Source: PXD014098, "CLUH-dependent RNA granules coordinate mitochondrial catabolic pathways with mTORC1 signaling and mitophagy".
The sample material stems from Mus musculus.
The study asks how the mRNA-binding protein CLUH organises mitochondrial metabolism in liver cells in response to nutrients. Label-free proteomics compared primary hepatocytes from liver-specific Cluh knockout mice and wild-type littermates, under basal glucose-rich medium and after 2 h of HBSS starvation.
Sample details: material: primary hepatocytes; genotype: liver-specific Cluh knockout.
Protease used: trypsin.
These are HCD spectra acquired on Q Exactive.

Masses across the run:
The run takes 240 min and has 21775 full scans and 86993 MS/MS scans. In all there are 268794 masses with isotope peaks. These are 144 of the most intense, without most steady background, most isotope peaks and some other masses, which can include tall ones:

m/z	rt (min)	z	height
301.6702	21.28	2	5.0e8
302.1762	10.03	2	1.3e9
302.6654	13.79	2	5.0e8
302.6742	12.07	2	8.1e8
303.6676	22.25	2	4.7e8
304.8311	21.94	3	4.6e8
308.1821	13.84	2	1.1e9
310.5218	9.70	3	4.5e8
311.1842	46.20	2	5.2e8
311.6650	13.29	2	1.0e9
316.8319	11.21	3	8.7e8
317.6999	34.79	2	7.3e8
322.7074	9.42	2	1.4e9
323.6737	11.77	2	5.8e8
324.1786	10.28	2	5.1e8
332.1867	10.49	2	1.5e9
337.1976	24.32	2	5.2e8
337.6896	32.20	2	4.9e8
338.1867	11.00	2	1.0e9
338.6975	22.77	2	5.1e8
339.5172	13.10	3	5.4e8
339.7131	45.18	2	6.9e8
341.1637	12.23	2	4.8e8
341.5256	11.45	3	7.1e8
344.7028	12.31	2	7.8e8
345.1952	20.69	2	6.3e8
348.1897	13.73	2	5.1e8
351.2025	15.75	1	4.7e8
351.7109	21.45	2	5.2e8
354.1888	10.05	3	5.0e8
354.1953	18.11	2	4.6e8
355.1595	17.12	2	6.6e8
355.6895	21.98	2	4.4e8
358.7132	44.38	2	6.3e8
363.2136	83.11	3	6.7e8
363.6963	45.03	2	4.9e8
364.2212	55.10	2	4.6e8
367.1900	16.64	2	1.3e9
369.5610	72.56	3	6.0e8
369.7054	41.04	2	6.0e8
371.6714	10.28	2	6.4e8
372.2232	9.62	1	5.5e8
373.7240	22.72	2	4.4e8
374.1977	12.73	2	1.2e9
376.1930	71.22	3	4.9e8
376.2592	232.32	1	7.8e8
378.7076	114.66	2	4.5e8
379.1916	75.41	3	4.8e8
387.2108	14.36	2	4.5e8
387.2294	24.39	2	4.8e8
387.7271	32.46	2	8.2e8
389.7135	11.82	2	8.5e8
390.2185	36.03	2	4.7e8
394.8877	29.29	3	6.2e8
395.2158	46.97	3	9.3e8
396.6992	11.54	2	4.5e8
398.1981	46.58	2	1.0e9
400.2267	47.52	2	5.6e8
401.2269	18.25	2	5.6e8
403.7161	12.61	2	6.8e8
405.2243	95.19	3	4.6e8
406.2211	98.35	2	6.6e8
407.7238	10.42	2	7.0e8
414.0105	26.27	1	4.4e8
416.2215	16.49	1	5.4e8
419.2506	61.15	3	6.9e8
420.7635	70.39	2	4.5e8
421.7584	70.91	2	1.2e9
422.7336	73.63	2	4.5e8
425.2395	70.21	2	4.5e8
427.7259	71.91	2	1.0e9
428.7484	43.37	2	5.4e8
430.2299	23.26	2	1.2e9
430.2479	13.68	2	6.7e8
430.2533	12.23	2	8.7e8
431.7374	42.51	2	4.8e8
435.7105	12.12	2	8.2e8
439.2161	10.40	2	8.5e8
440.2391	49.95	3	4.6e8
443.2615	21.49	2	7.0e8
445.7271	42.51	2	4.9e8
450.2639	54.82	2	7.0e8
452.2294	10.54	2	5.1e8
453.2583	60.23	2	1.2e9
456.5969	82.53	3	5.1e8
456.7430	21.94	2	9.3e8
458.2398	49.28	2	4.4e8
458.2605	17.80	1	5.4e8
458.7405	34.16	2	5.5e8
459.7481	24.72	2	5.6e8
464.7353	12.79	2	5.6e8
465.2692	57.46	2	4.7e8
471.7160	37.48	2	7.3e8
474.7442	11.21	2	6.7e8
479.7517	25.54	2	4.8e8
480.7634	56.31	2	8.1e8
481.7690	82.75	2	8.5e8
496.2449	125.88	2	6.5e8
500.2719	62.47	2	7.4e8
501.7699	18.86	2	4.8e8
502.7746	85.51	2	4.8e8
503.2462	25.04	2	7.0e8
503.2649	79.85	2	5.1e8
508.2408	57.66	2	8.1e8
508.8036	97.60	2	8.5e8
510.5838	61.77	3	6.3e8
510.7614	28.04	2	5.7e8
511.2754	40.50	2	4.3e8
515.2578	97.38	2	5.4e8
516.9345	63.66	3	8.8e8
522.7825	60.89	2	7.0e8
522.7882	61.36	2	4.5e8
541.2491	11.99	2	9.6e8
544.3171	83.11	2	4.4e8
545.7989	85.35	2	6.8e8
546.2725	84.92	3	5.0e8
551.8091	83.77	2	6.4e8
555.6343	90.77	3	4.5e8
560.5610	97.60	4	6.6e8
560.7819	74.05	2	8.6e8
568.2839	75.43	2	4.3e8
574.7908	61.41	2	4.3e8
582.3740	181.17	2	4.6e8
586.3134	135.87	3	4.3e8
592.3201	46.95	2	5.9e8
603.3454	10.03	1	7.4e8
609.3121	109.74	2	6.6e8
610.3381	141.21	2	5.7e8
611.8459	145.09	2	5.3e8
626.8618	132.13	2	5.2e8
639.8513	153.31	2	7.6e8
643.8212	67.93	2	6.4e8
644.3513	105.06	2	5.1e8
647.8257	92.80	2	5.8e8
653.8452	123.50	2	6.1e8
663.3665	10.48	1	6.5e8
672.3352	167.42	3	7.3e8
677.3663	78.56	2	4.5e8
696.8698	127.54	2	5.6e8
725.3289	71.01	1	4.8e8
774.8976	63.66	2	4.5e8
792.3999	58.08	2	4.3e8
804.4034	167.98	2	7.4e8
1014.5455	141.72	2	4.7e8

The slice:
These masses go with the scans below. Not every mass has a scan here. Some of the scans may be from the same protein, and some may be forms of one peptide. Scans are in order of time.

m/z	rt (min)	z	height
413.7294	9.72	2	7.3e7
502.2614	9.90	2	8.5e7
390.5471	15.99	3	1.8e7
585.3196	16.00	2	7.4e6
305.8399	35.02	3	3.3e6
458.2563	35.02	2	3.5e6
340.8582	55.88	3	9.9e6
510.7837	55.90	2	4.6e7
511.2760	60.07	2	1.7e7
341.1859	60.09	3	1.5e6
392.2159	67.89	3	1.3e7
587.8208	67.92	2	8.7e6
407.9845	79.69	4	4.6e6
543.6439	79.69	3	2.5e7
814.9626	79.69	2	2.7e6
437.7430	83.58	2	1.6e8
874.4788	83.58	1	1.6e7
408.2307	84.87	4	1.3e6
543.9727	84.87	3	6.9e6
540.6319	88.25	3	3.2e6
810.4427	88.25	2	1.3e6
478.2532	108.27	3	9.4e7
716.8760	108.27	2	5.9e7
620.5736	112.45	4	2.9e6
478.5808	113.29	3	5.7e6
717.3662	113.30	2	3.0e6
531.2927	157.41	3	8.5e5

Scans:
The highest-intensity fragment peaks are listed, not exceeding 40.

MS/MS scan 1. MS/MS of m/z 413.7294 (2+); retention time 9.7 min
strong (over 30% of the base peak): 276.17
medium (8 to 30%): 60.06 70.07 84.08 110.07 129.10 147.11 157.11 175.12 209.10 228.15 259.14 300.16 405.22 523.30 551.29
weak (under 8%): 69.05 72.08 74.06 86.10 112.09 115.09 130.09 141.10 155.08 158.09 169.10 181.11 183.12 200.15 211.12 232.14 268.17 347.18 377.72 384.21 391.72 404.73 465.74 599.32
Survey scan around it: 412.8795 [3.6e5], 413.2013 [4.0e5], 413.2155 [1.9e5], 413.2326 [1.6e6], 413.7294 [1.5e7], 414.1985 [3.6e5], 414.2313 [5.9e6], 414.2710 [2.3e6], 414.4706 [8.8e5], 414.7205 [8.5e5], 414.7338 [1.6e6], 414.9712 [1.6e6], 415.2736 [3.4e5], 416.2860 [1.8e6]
Peak annotations: y(1) +R (175.12), y(2) +T (276.17), y(5) +PPE (599.32), y(5)^2 (300.16), b(2) +RA (228.15), b(5) +PPE (551.29), y(1)-H2O (157.11), y(1)-NH3 (158.09), y(2)-NH3 (259.14), b(2)-NH3 (211.12), a(2) (200.15), a(5) (523.30), parent-H2O^2 (404.73), parent-NH3^2 (405.22), int. AP-CO (141.10), int. AP (169.10), imm. P (70.07), imm. T (74.06), imm. R-NH3 (112.09)
Plausible peptides:
#1 RAPPETR [95%]

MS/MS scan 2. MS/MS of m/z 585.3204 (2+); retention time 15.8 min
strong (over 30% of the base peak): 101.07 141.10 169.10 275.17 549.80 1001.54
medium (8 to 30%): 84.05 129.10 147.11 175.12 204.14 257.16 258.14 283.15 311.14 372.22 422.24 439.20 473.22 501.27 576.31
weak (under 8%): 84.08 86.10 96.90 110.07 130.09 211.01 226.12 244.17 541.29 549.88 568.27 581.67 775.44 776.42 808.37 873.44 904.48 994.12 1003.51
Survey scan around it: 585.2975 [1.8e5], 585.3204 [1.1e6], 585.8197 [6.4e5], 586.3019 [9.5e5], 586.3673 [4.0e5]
Peak annotations: y(1) +K (147.11), y(2) +G (204.14), y(7) (775.44), y(8) +E (904.48), y(9) +P (1001.54), y(9)^2 (501.27), y(10)^2 +P (549.80), b(2) +AP (169.10), y(1)-H2O (129.10), y(1)-NH3 (130.09), y(10)-NH3^2 (541.29), a(2) (141.10), parent-H2O^2 (576.31), imm. E-H2O (84.05), imm. K-NH3 (84.08), imm. Q (101.07)
Plausible peptides:
#1 APPETRVSQGK [98%]

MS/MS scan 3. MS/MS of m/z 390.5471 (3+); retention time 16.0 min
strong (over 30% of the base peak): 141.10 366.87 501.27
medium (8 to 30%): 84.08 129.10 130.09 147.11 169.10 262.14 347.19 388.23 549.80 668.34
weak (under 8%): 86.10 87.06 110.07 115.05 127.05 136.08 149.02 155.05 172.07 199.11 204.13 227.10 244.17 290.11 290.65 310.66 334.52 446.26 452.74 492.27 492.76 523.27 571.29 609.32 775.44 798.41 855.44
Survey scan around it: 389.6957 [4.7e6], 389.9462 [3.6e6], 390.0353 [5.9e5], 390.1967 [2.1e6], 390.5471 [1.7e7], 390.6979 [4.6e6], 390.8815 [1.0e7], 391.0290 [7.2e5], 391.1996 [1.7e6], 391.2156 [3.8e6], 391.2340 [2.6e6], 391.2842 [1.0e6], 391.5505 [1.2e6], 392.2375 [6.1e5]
Same neutral mass as scan 2, in a different charge state and at about the same time. Recurring here: that scan's b(2), y(1), y(2), y(7), y(9)^2 and y(10)^2.
Peak annotations: y(1) +K (147.11), y(2) +G (204.13), y(7) (775.44), y(7)^2 (388.23), y(8)^2 +E (452.74), y(9)^2 +P (501.27), y(9)^3 (334.52), y(10)^2 +P (549.80), y(10)^3 (366.87), b(2) +AP (169.10), y(1)-H2O (129.10), y(1)-NH3 (130.09), y(9)-H2O^2 (492.27), y(9)-NH3^2 (492.76), a(2) (141.10), int. PE-CO (199.11), int. PE (227.10), imm. K-NH3 (84.08)
Plausible peptides:
#1 APPETRVSQGK [99%]

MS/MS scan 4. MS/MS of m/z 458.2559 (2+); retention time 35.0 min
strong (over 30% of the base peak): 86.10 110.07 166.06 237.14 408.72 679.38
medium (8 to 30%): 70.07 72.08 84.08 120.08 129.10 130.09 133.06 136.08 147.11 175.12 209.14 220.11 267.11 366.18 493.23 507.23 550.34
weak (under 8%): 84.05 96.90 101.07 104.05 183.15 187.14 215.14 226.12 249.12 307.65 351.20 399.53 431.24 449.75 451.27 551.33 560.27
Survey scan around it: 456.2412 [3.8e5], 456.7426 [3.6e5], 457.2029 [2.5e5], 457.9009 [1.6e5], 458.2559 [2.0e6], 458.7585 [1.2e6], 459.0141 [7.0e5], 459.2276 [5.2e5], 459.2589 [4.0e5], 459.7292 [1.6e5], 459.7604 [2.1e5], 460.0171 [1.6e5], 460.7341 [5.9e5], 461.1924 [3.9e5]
Peak annotations: y(1) +R (175.12), y(3) +LY (451.27), y(4) +V (550.34), y(5) +Q(+0.98) (679.38), y(6)^2 +H (408.72), b(2) +VH (237.14), b(3) +Q(+0.98) (366.18), a(2) (209.14), int. HQ(+0.98) (267.11), imm. V (72.08), imm. L/I (86.10), imm. H (110.07), imm. Y (136.08)
Plausible peptides:
#1 VHQ(+0.98)VLYR [99%]

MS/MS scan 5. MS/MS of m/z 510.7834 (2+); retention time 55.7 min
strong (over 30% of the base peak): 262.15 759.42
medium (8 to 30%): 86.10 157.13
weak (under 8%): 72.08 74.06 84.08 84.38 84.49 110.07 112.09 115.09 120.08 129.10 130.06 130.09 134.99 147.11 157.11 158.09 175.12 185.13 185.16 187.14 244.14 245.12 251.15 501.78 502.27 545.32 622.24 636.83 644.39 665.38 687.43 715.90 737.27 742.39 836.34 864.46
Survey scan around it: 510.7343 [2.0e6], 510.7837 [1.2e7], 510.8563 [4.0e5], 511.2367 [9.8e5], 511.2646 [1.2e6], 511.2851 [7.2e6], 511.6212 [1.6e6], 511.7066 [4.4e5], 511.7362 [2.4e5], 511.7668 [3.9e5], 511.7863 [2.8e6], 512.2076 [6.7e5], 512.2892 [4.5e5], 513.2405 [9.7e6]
Peak annotations: y(1) +R (175.12), y(2) +S (262.15), y(7) (864.46), b(4) (545.32), b(5) +V (644.39), b(6) +D (759.42), y(1)-H2O (157.11), y(1)-NH3 (158.09), y(2)-H2O (244.14), y(2)-NH3 (245.12), b(6)-NH3 (742.39), parent-H2O^2 (501.78), parent-NH3^2 (502.27), imm. V (72.08), imm. L/I (86.10), imm. R-NH3 (112.09), imm. F (120.08)
Plausible peptides:
#1 RFQLVDSR [99%]

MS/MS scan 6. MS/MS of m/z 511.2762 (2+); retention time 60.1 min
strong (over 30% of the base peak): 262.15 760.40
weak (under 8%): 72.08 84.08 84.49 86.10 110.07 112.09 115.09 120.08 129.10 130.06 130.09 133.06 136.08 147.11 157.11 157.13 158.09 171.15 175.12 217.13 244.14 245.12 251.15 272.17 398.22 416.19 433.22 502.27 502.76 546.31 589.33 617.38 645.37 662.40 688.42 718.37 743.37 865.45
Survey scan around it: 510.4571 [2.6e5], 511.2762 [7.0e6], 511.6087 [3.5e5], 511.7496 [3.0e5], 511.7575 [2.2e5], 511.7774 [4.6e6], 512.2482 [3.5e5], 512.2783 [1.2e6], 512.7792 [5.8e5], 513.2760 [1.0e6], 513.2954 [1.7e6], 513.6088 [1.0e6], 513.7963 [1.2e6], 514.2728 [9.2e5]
Compared with scan 5, the neutral mass is about 0.99 Da heavier. The peaks in common include that scan's y(1) and y(2). Moved by the same mass: that scan's b(4) to 546.31, b(5) to 645.37, b(6) to 760.40, y(7) to 865.45.
Peak annotations: y(1) +R (175.12), y(2) +S (262.15), y(5) +LVD (589.33), y(6) +Q(+0.98) (718.37), y(7) +F (865.45), b(3) +RFQ(+0.98) (433.22), b(4) +L (546.31), b(5) +V (645.37), b(6) +D (760.40), y(1)-H2O (157.11), y(1)-NH3 (158.09), y(2)-H2O (244.14), y(2)-NH3 (245.12), b(3)-NH3 (416.19), b(6)-NH3 (743.37), a(5) (617.38), parent-H2O^2 (502.27), parent-NH3^2 (502.76), imm. V (72.08), imm. L/I (86.10), imm. R-NH3 (112.09), imm. F (120.08)
Plausible peptides:
#1 RFQ(+0.98)LVDSR [99%]

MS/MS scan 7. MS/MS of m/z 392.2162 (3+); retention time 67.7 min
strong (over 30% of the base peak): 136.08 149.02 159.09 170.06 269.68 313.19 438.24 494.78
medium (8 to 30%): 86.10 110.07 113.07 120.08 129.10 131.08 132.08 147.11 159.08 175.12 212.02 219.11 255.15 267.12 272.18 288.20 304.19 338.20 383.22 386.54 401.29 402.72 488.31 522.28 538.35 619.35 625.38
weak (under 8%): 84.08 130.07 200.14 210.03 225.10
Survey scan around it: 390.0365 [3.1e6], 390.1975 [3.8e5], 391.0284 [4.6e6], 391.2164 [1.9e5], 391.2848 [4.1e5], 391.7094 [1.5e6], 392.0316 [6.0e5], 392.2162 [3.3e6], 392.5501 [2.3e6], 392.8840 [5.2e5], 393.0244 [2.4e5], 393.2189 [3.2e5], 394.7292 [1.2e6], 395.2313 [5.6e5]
Peak annotations: y(1) +R (175.12), y(6)^2 (338.20), y(7)^2 +E (402.72), y(8)^2 +A (438.24), y(9)^2 +L (494.78), a(2) (272.18), parent-NH3^3 (386.54), imm. L/I (86.10), imm. W (159.09)
Plausible peptides:
#1 WLAESIRSGR [99%]

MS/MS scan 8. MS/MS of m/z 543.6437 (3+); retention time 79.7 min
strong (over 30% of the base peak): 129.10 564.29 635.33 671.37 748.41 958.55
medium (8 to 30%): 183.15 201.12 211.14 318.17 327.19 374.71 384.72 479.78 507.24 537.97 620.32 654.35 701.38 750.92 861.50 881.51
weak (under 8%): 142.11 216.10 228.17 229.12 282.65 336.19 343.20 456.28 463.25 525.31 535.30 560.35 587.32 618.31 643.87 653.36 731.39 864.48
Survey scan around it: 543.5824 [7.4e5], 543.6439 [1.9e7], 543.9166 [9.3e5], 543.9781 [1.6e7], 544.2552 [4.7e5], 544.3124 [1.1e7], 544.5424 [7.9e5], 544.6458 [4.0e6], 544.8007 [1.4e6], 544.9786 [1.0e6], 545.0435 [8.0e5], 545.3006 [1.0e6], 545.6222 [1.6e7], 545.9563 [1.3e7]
Peak annotations: y(3) +C(+57.02)RK (463.25), y(4) +T (564.29), y(4)^2 (282.65), y(5) +A (635.33), y(5)^2 (318.17), y(6) +I (748.41), y(6)^2 (374.71), y(7) +L (861.50), y(8) +P (958.55), y(8)^2 (479.78), y(10)^2 +SQ (587.32), y(11)^2 +L (643.87), y(12)^2 +D (701.38), y(13)^2 +V (750.92), b(2) +KV (228.17), b(3) +D (343.20), b(4) +L (456.28), b(6) +SQ (671.37), b(6)^2 (336.19), b(7)^2 +P (384.72), b(8) +L (881.51), y(1)-H2O (129.10), y(6)-NH3 (731.39), y(9)-NH3^2 (535.30), b(2)-NH3 (211.14), b(5)-H2O (525.31), b(6)-H2O (653.36), b(6)-NH3 (654.35), b(6)-H2O^2 (327.19), b(8)-NH3 (864.48), parent-NH3^3 (537.97), int. LS (201.12), int. SQ (216.10), int. DL (229.12)
Plausible peptides:
#1 KVDLSQPLIATC(+57.02)RK [99%]

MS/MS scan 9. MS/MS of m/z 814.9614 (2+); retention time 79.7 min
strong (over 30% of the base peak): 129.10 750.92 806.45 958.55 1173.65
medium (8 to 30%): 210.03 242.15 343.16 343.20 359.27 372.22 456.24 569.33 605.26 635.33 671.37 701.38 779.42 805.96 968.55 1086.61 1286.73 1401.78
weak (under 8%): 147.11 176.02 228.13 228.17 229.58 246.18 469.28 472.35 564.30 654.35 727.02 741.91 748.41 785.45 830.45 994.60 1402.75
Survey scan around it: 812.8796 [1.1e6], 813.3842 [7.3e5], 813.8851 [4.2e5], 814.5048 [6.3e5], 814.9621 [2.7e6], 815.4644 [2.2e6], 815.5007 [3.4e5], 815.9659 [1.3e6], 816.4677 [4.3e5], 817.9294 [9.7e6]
Same neutral mass as scan 8, in a different charge state and at about the same time. Shared peaks include that scan's b(3), b(6), y(4), y(5), y(6), y(8), y(12)^2 and y(13)^2.
Peak annotations: y(1) +K (147.11), y(4) +TC(+57.02)R (564.30), y(5) +A (635.33), y(6) +I (748.41), y(8) +PL (958.55), y(9) +Q (1086.61), y(10) +S (1173.65), y(11) +L (1286.73), y(12)^2 +D (701.38), y(13)^2 +V (750.92), b(2) +KV (228.17), b(3) +D (343.20), b(6) +LSQ (671.37), b(9) +PLI (994.60), b(13)^2 (741.91), y(1)-H2O (129.10), b(6)-NH3 (654.35), parent-H2O^2 (805.96), parent-NH3^2 (806.45)
Plausible peptides:
#1 KVDLSQPLIATC(+57.02)RK [99%]

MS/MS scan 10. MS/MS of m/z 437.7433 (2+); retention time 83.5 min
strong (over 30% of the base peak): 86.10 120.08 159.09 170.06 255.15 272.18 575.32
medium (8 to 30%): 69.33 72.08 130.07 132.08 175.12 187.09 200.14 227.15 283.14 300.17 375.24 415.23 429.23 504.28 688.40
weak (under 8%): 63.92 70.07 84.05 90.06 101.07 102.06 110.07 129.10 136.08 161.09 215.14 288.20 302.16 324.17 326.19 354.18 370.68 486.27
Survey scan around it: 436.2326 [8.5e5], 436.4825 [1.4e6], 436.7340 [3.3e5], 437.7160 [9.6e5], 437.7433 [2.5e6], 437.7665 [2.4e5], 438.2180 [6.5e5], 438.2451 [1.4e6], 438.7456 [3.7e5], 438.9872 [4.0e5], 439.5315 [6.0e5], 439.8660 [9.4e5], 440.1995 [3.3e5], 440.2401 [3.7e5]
Peak annotations: y(1) +R (175.12), y(2) +I (288.20), y(3) +S (375.24), y(4) +E (504.28), y(5) +A (575.32), y(6) +L (688.40), b(2) +WL (300.17), y(4)-H2O (486.27), a(2) (272.18), parent-NH3^2 (429.23), imm. E-H2O (84.05), imm. L/I (86.10), imm. E (102.06), imm. W (159.09)
Plausible peptides:
#1 WLAESIR [99%]

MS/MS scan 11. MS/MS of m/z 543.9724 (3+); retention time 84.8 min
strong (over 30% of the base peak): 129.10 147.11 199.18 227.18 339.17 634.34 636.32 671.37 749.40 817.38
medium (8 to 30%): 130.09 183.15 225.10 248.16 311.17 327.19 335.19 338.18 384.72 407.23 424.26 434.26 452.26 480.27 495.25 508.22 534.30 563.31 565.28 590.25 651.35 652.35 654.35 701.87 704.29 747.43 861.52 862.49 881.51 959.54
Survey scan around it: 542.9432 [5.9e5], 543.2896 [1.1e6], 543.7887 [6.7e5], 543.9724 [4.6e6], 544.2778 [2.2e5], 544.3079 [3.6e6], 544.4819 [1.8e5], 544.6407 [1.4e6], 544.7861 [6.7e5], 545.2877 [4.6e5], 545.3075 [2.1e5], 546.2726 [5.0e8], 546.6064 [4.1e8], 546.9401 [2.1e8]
Compared with scan 8, this peptide measures about 0.99 Da heavier. Recurring here: scan 8's b(6), b(7)^2 and b(8). Shifted by that mass: that scan's y(4) to 565.28, y(5) to 636.32, y(6) to 749.40, y(7) to 862.49, y(8) to 959.54.
Peak annotations: y(1) +K (147.11), y(4) +TC(+57.02)R(+0.98) (565.28), y(5) +A (636.32), y(6) +I (749.40), y(7) +L (862.49), y(8) +P (959.54), y(8)^2 (480.27), y(12)^2 (701.87), b(6) (671.37), b(7)^2 +P (384.72), b(8) +L (881.51), y(1)-H2O (129.10), y(1)-NH3 (130.09), b(6)-NH3 (654.35), b(6)-H2O^2 (327.19), int. LI-CO (199.18), int. LI (227.18)
Plausible peptides:
#1 KVDLSQPLIATC(+57.02)R(+0.98)K [85%]
#2 another sequence or form [15%]

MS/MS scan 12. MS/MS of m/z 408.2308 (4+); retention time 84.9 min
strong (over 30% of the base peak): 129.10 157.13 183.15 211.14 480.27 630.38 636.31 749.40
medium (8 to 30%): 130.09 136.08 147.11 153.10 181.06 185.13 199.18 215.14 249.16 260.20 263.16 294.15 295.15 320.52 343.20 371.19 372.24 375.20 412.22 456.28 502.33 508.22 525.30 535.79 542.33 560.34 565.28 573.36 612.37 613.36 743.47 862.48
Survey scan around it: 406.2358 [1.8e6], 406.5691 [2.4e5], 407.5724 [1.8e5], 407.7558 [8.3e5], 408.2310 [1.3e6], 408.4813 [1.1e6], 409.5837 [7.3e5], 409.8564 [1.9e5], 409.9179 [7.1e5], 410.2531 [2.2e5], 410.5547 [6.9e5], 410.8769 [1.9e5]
The same neutral mass as scan 11, in a different charge state and at about the same time. Shared peaks include scan 11's y(1), y(4), y(5), y(6), y(7) and y(8)^2.
Peak annotations: y(1) +K (147.11), y(4) +TC(+57.02)R(+0.98) (565.28), y(5) +A (636.31), y(6) +I (749.40), y(6)^2 (375.20), y(7) +L (862.48), y(8)^2 +P (480.27), y(8)^3 (320.52), b(3) +KVD (343.20), b(4) +L (456.28), y(1)-H2O (129.10), y(1)-NH3 (130.09), y(9)-NH3^2 (535.79), b(2)-NH3 (211.14), b(5)-H2O (525.30), b(5)-H2O^2 (263.16)
Plausible peptides:
#1 KVDLSQPLIATC(+57.02)R(+0.98)K [60%]
#2 another sequence or form [40%]

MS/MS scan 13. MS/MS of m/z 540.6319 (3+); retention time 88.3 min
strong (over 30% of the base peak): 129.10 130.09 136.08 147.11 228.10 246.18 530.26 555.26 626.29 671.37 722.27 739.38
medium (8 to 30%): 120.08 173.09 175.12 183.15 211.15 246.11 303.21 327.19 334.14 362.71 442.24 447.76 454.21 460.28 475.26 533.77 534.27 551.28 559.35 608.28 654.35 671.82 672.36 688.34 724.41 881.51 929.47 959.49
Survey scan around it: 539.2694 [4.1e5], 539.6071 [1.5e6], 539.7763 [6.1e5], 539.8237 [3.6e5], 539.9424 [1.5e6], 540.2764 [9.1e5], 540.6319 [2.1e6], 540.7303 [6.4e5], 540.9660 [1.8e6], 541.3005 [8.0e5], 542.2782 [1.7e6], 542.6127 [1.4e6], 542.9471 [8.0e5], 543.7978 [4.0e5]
Compared with scan 9, this peptide measures about 9.03 Da lighter. The peaks in common include that scan's b(6) and y(1). Moved by the same mass: scan 9's y(4) to 555.26, y(5) to 626.29, y(6) to 739.38.
Peak annotations: y(1) +K (147.11), y(2) +R (303.21), y(3) +C(+47.98) (454.21), y(4) +T (555.26), y(5) +A (626.29), y(6) +I (739.38), y(8)^2 +PL (475.26), b(6) (671.37), b(8) +PL (881.51), y(1)-H2O (129.10), y(1)-NH3 (130.09), y(5)-H2O (608.28), b(2)-NH3 (211.15), b(6)-H2O^2 (327.19), int. AT (173.09)
Plausible peptides:
#1 KVDLSQPLIATC(+47.98)RK [90%]

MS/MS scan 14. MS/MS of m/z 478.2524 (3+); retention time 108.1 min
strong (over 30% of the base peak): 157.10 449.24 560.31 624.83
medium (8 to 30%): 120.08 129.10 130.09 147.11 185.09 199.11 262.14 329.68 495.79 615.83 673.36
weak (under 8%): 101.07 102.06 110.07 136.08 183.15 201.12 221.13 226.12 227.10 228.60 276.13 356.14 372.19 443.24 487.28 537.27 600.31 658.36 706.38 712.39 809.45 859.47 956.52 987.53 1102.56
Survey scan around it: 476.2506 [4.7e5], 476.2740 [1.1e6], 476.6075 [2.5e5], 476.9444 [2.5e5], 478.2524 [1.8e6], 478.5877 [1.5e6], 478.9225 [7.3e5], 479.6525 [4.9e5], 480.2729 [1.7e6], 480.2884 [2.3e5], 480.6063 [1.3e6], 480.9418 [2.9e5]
Peak annotations: y(1) +K (147.11), y(2) +D (262.14), y(4) +FQ (537.27), y(8)^2 (495.79), y(9)^2 +E (560.31), y(10)^2 +E (624.83), y(11)^2 +P (673.36), y(11)^3 (449.24), b(2) +SP (185.09), y(1)-H2O (129.10), y(1)-NH3 (130.09), y(3)-H2O (372.19), y(8)-NH3^2 (487.28), y(10)-H2O^2 (615.83), a(2) (157.10), int. PE-CO (199.11), int. PE (227.10), int. FQ (276.13), int. PEE (356.14), imm. Q (101.07), imm. E (102.06), imm. F (120.08)
Plausible peptides:
#1 SPEELRAIFQDK [99%]

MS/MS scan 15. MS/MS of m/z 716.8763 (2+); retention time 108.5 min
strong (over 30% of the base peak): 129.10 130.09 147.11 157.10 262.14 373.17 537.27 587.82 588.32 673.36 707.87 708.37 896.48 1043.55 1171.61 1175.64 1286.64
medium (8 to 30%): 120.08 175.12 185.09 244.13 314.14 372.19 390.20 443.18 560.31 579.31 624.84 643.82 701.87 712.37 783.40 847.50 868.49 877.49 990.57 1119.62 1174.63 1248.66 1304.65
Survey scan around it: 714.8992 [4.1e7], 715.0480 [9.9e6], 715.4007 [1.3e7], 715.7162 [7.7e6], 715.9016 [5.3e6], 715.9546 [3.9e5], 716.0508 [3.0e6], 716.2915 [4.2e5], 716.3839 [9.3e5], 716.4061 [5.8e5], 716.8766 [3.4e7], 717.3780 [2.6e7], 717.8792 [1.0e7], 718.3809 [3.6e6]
The same neutral mass as scan 14, in a different charge state and at about the same time. Recurring here: that scan's b(2), y(1), y(2), y(4), y(9)^2, y(10)^2 and y(11)^2.
Peak annotations: y(1) +K (147.11), y(2) +D (262.14), y(3) +Q (390.20), y(4) +F (537.27), y(7) +RAI (877.49), y(8) +L (990.57), y(9) +E (1119.62), y(9)^2 (560.31), y(10) +E (1248.66), y(10)^2 (624.84), y(11)^2 +P (673.36), b(2) +SP (185.09), b(3) +E (314.14), b(4) +E (443.18), b(6) +LR (712.37), b(7) +A (783.40), b(8) +I (896.48), b(9) +F (1043.55), b(10) +Q (1171.61), b(11) +D (1286.64), b(11)^2 (643.82), y(1)-H2O (129.10), y(1)-NH3 (130.09), y(2)-H2O (244.13), y(3)-H2O (372.19), y(3)-NH3 (373.17), a(2) (157.10), a(8) (868.49), parent-H2O^2 (707.87), parent-NH3^2 (708.37), imm. F (120.08)
Plausible peptides:
#1 SPEELRAIFQDK [99%]

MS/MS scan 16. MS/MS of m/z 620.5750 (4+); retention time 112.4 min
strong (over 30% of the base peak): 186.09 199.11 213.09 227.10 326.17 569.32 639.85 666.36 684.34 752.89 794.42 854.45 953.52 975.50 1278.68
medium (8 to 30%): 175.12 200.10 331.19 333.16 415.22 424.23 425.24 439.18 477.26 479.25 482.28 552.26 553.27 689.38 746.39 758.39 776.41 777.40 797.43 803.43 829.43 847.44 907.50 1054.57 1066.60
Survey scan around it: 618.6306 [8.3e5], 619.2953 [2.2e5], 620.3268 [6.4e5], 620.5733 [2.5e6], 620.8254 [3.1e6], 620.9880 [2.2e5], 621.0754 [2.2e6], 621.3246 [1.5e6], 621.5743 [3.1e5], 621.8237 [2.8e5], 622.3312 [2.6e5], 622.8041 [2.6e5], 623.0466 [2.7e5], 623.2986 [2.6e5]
Peak annotations: y(1) +R (175.12), y(4) +GHI (482.28), y(5) +S (569.32), y(6) +D (684.34), y(7) +L (797.43), y(8) +G (854.45), y(9) +V (953.52), y(9)^2 (477.26), y(10) +I (1066.60), y(12) +PD (1278.68), y(12)^2 (639.85), y(14)^2 +PE (752.89), b(2) +AQ (200.10), b(6) (689.38), b(7) +G (746.39), b(8) +T (847.44), b(9) +Q (975.50), b(8)-H2O (829.43), b(8)-H2O^2 (415.22), b(9)-H2O^2 (479.25), int. QG (186.09), int. PE-CO (199.11), int. PD (213.09), int. PE (227.10), int. PDI (326.17), int. PEPD (439.18), int. PEPDI (552.26)
Plausible peptides:
#1 AQGRYLGTQPEPDIVGLDSGHIR [99%]

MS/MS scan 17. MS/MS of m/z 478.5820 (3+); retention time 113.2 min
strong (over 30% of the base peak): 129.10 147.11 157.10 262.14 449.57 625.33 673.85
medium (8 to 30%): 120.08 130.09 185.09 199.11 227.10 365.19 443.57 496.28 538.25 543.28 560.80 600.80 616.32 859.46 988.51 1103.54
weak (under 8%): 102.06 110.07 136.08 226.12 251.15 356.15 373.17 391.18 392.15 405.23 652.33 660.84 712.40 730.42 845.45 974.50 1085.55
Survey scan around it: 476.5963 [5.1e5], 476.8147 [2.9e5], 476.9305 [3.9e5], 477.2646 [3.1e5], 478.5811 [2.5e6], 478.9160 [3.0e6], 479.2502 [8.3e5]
Against scan 15, this peptide measures about 0.99 Da heavier. Shared peaks include scan 15's b(2), y(1) and y(2). Shifted by that mass, divided by the ion's charge: that scan's y(3) to 391.18, y(4) to 538.25, y(9)^2 to 560.80, y(10)^2 to 625.33, y(11)^2 to 673.85.
Peak annotations: y(1) +K (147.11), y(2) +D (262.14), y(3) +Q(+0.98) (391.18), y(4) +F (538.25), y(8)^2 (496.28), y(9)^2 +E (560.80), y(10)^2 +E (625.33), y(11)^2 +P (673.85), y(11)^3 (449.57), b(2) +SP (185.09), y(1)-H2O (129.10), y(1)-NH3 (130.09), y(3)-H2O (373.17), y(10)-H2O^2 (616.32), a(2) (157.10), int. PE-CO (199.11), int. PE (227.10), int. PEE (356.15), int. FQ(+0.98)D (392.15), imm. E (102.06), imm. F (120.08)
Plausible peptides:
#1 SPEELRAIFQ(+0.98)DK [99%]

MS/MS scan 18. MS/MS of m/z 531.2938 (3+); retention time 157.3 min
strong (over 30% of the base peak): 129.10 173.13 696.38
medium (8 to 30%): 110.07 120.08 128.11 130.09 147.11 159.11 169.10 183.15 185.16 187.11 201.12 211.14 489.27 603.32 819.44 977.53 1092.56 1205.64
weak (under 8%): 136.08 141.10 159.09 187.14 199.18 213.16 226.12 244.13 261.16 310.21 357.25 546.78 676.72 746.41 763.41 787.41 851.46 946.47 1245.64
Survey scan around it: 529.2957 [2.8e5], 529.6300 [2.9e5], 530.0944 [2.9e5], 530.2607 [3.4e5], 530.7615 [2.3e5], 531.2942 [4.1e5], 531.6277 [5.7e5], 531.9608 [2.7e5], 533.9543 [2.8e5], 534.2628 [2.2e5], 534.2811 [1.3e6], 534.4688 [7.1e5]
Peak annotations: y(1) +K (147.11), y(8) (977.53), y(8)^2 (489.27), y(9) +N(+0.98) (1092.56), y(9)^2 (546.78), y(10) +L (1205.64), y(10)^2 (603.32), y(12)^2 +SV (696.38), b(2) +TV (201.12), y(1)-H2O (129.10), y(1)-NH3 (130.09), a(2) (173.13), int. VS-CO (159.11), int. VS-H2O (169.10), int. VL-CO (185.16), int. VS (187.11), int. VL (213.16), imm. F (120.08), imm. W (159.09)
Plausible peptides:
#1 TVSVLN(+0.98)GGFRNWLK [80%]
#2 another sequence or form [20%]

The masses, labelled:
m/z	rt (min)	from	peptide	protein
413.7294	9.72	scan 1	RAPPETR	Tst
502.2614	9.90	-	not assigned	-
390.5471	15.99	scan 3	APPETRVSQGK	Tst
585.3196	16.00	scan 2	APPETRVSQGK	Tst
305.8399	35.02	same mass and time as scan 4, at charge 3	VHQ(+0.98)VLYR	Tst
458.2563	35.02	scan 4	VHQ(+0.98)VLYR	Tst
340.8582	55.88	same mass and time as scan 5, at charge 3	RFQLVDSR	Tst
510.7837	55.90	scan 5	RFQLVDSR	Tst
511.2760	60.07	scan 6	RFQ(+0.98)LVDSR	Tst
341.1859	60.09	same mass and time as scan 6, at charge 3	RFQ(+0.98)LVDSR	Tst
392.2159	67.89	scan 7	WLAESIRSGR	Tst
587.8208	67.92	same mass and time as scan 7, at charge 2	WLAESIRSGR	Tst
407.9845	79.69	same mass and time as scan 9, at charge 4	KVDLSQPLIATC(+57.02)RK	Tst
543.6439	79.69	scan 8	KVDLSQPLIATC(+57.02)RK	Tst
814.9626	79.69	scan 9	KVDLSQPLIATC(+57.02)RK	Tst
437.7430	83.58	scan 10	WLAESIR	Tst
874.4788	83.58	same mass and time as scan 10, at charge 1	WLAESIR	Tst
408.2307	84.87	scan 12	KVDLSQPLIATC(+57.02)R(+0.98)K (uncertain)	Tst, if the peptide is right
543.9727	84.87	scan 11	KVDLSQPLIATC(+57.02)R(+0.98)K	Tst
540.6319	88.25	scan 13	KVDLSQPLIATC(+47.98)RK	Tst
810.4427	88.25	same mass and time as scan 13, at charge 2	KVDLSQPLIATC(+47.98)RK	Tst
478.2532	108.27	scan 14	SPEELRAIFQDK	Tst
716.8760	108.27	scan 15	SPEELRAIFQDK	Tst
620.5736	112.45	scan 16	AQGRYLGTQPEPDIVGLDSGHIR	Tst
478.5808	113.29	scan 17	SPEELRAIFQ(+0.98)DK	Tst
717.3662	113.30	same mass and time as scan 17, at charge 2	SPEELRAIFQ(+0.98)DK	Tst
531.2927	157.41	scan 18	TVSVLN(+0.98)GGFRNWLK (uncertain)	Tst, if the peptide is right

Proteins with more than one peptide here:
- Scans 1, 2, 3, 4, 5, 6, 7, 8, 9, 10, 11, 13, 14, 15, 16 and 17: 9 peptides of Thiosulfate sulfurtransferase (Tst, P52196). These scans cover residues 2-8, 15-24, 176-206, 225-250 and 282-293 of its 297 residues. Scans 12 and 18 may belong here too.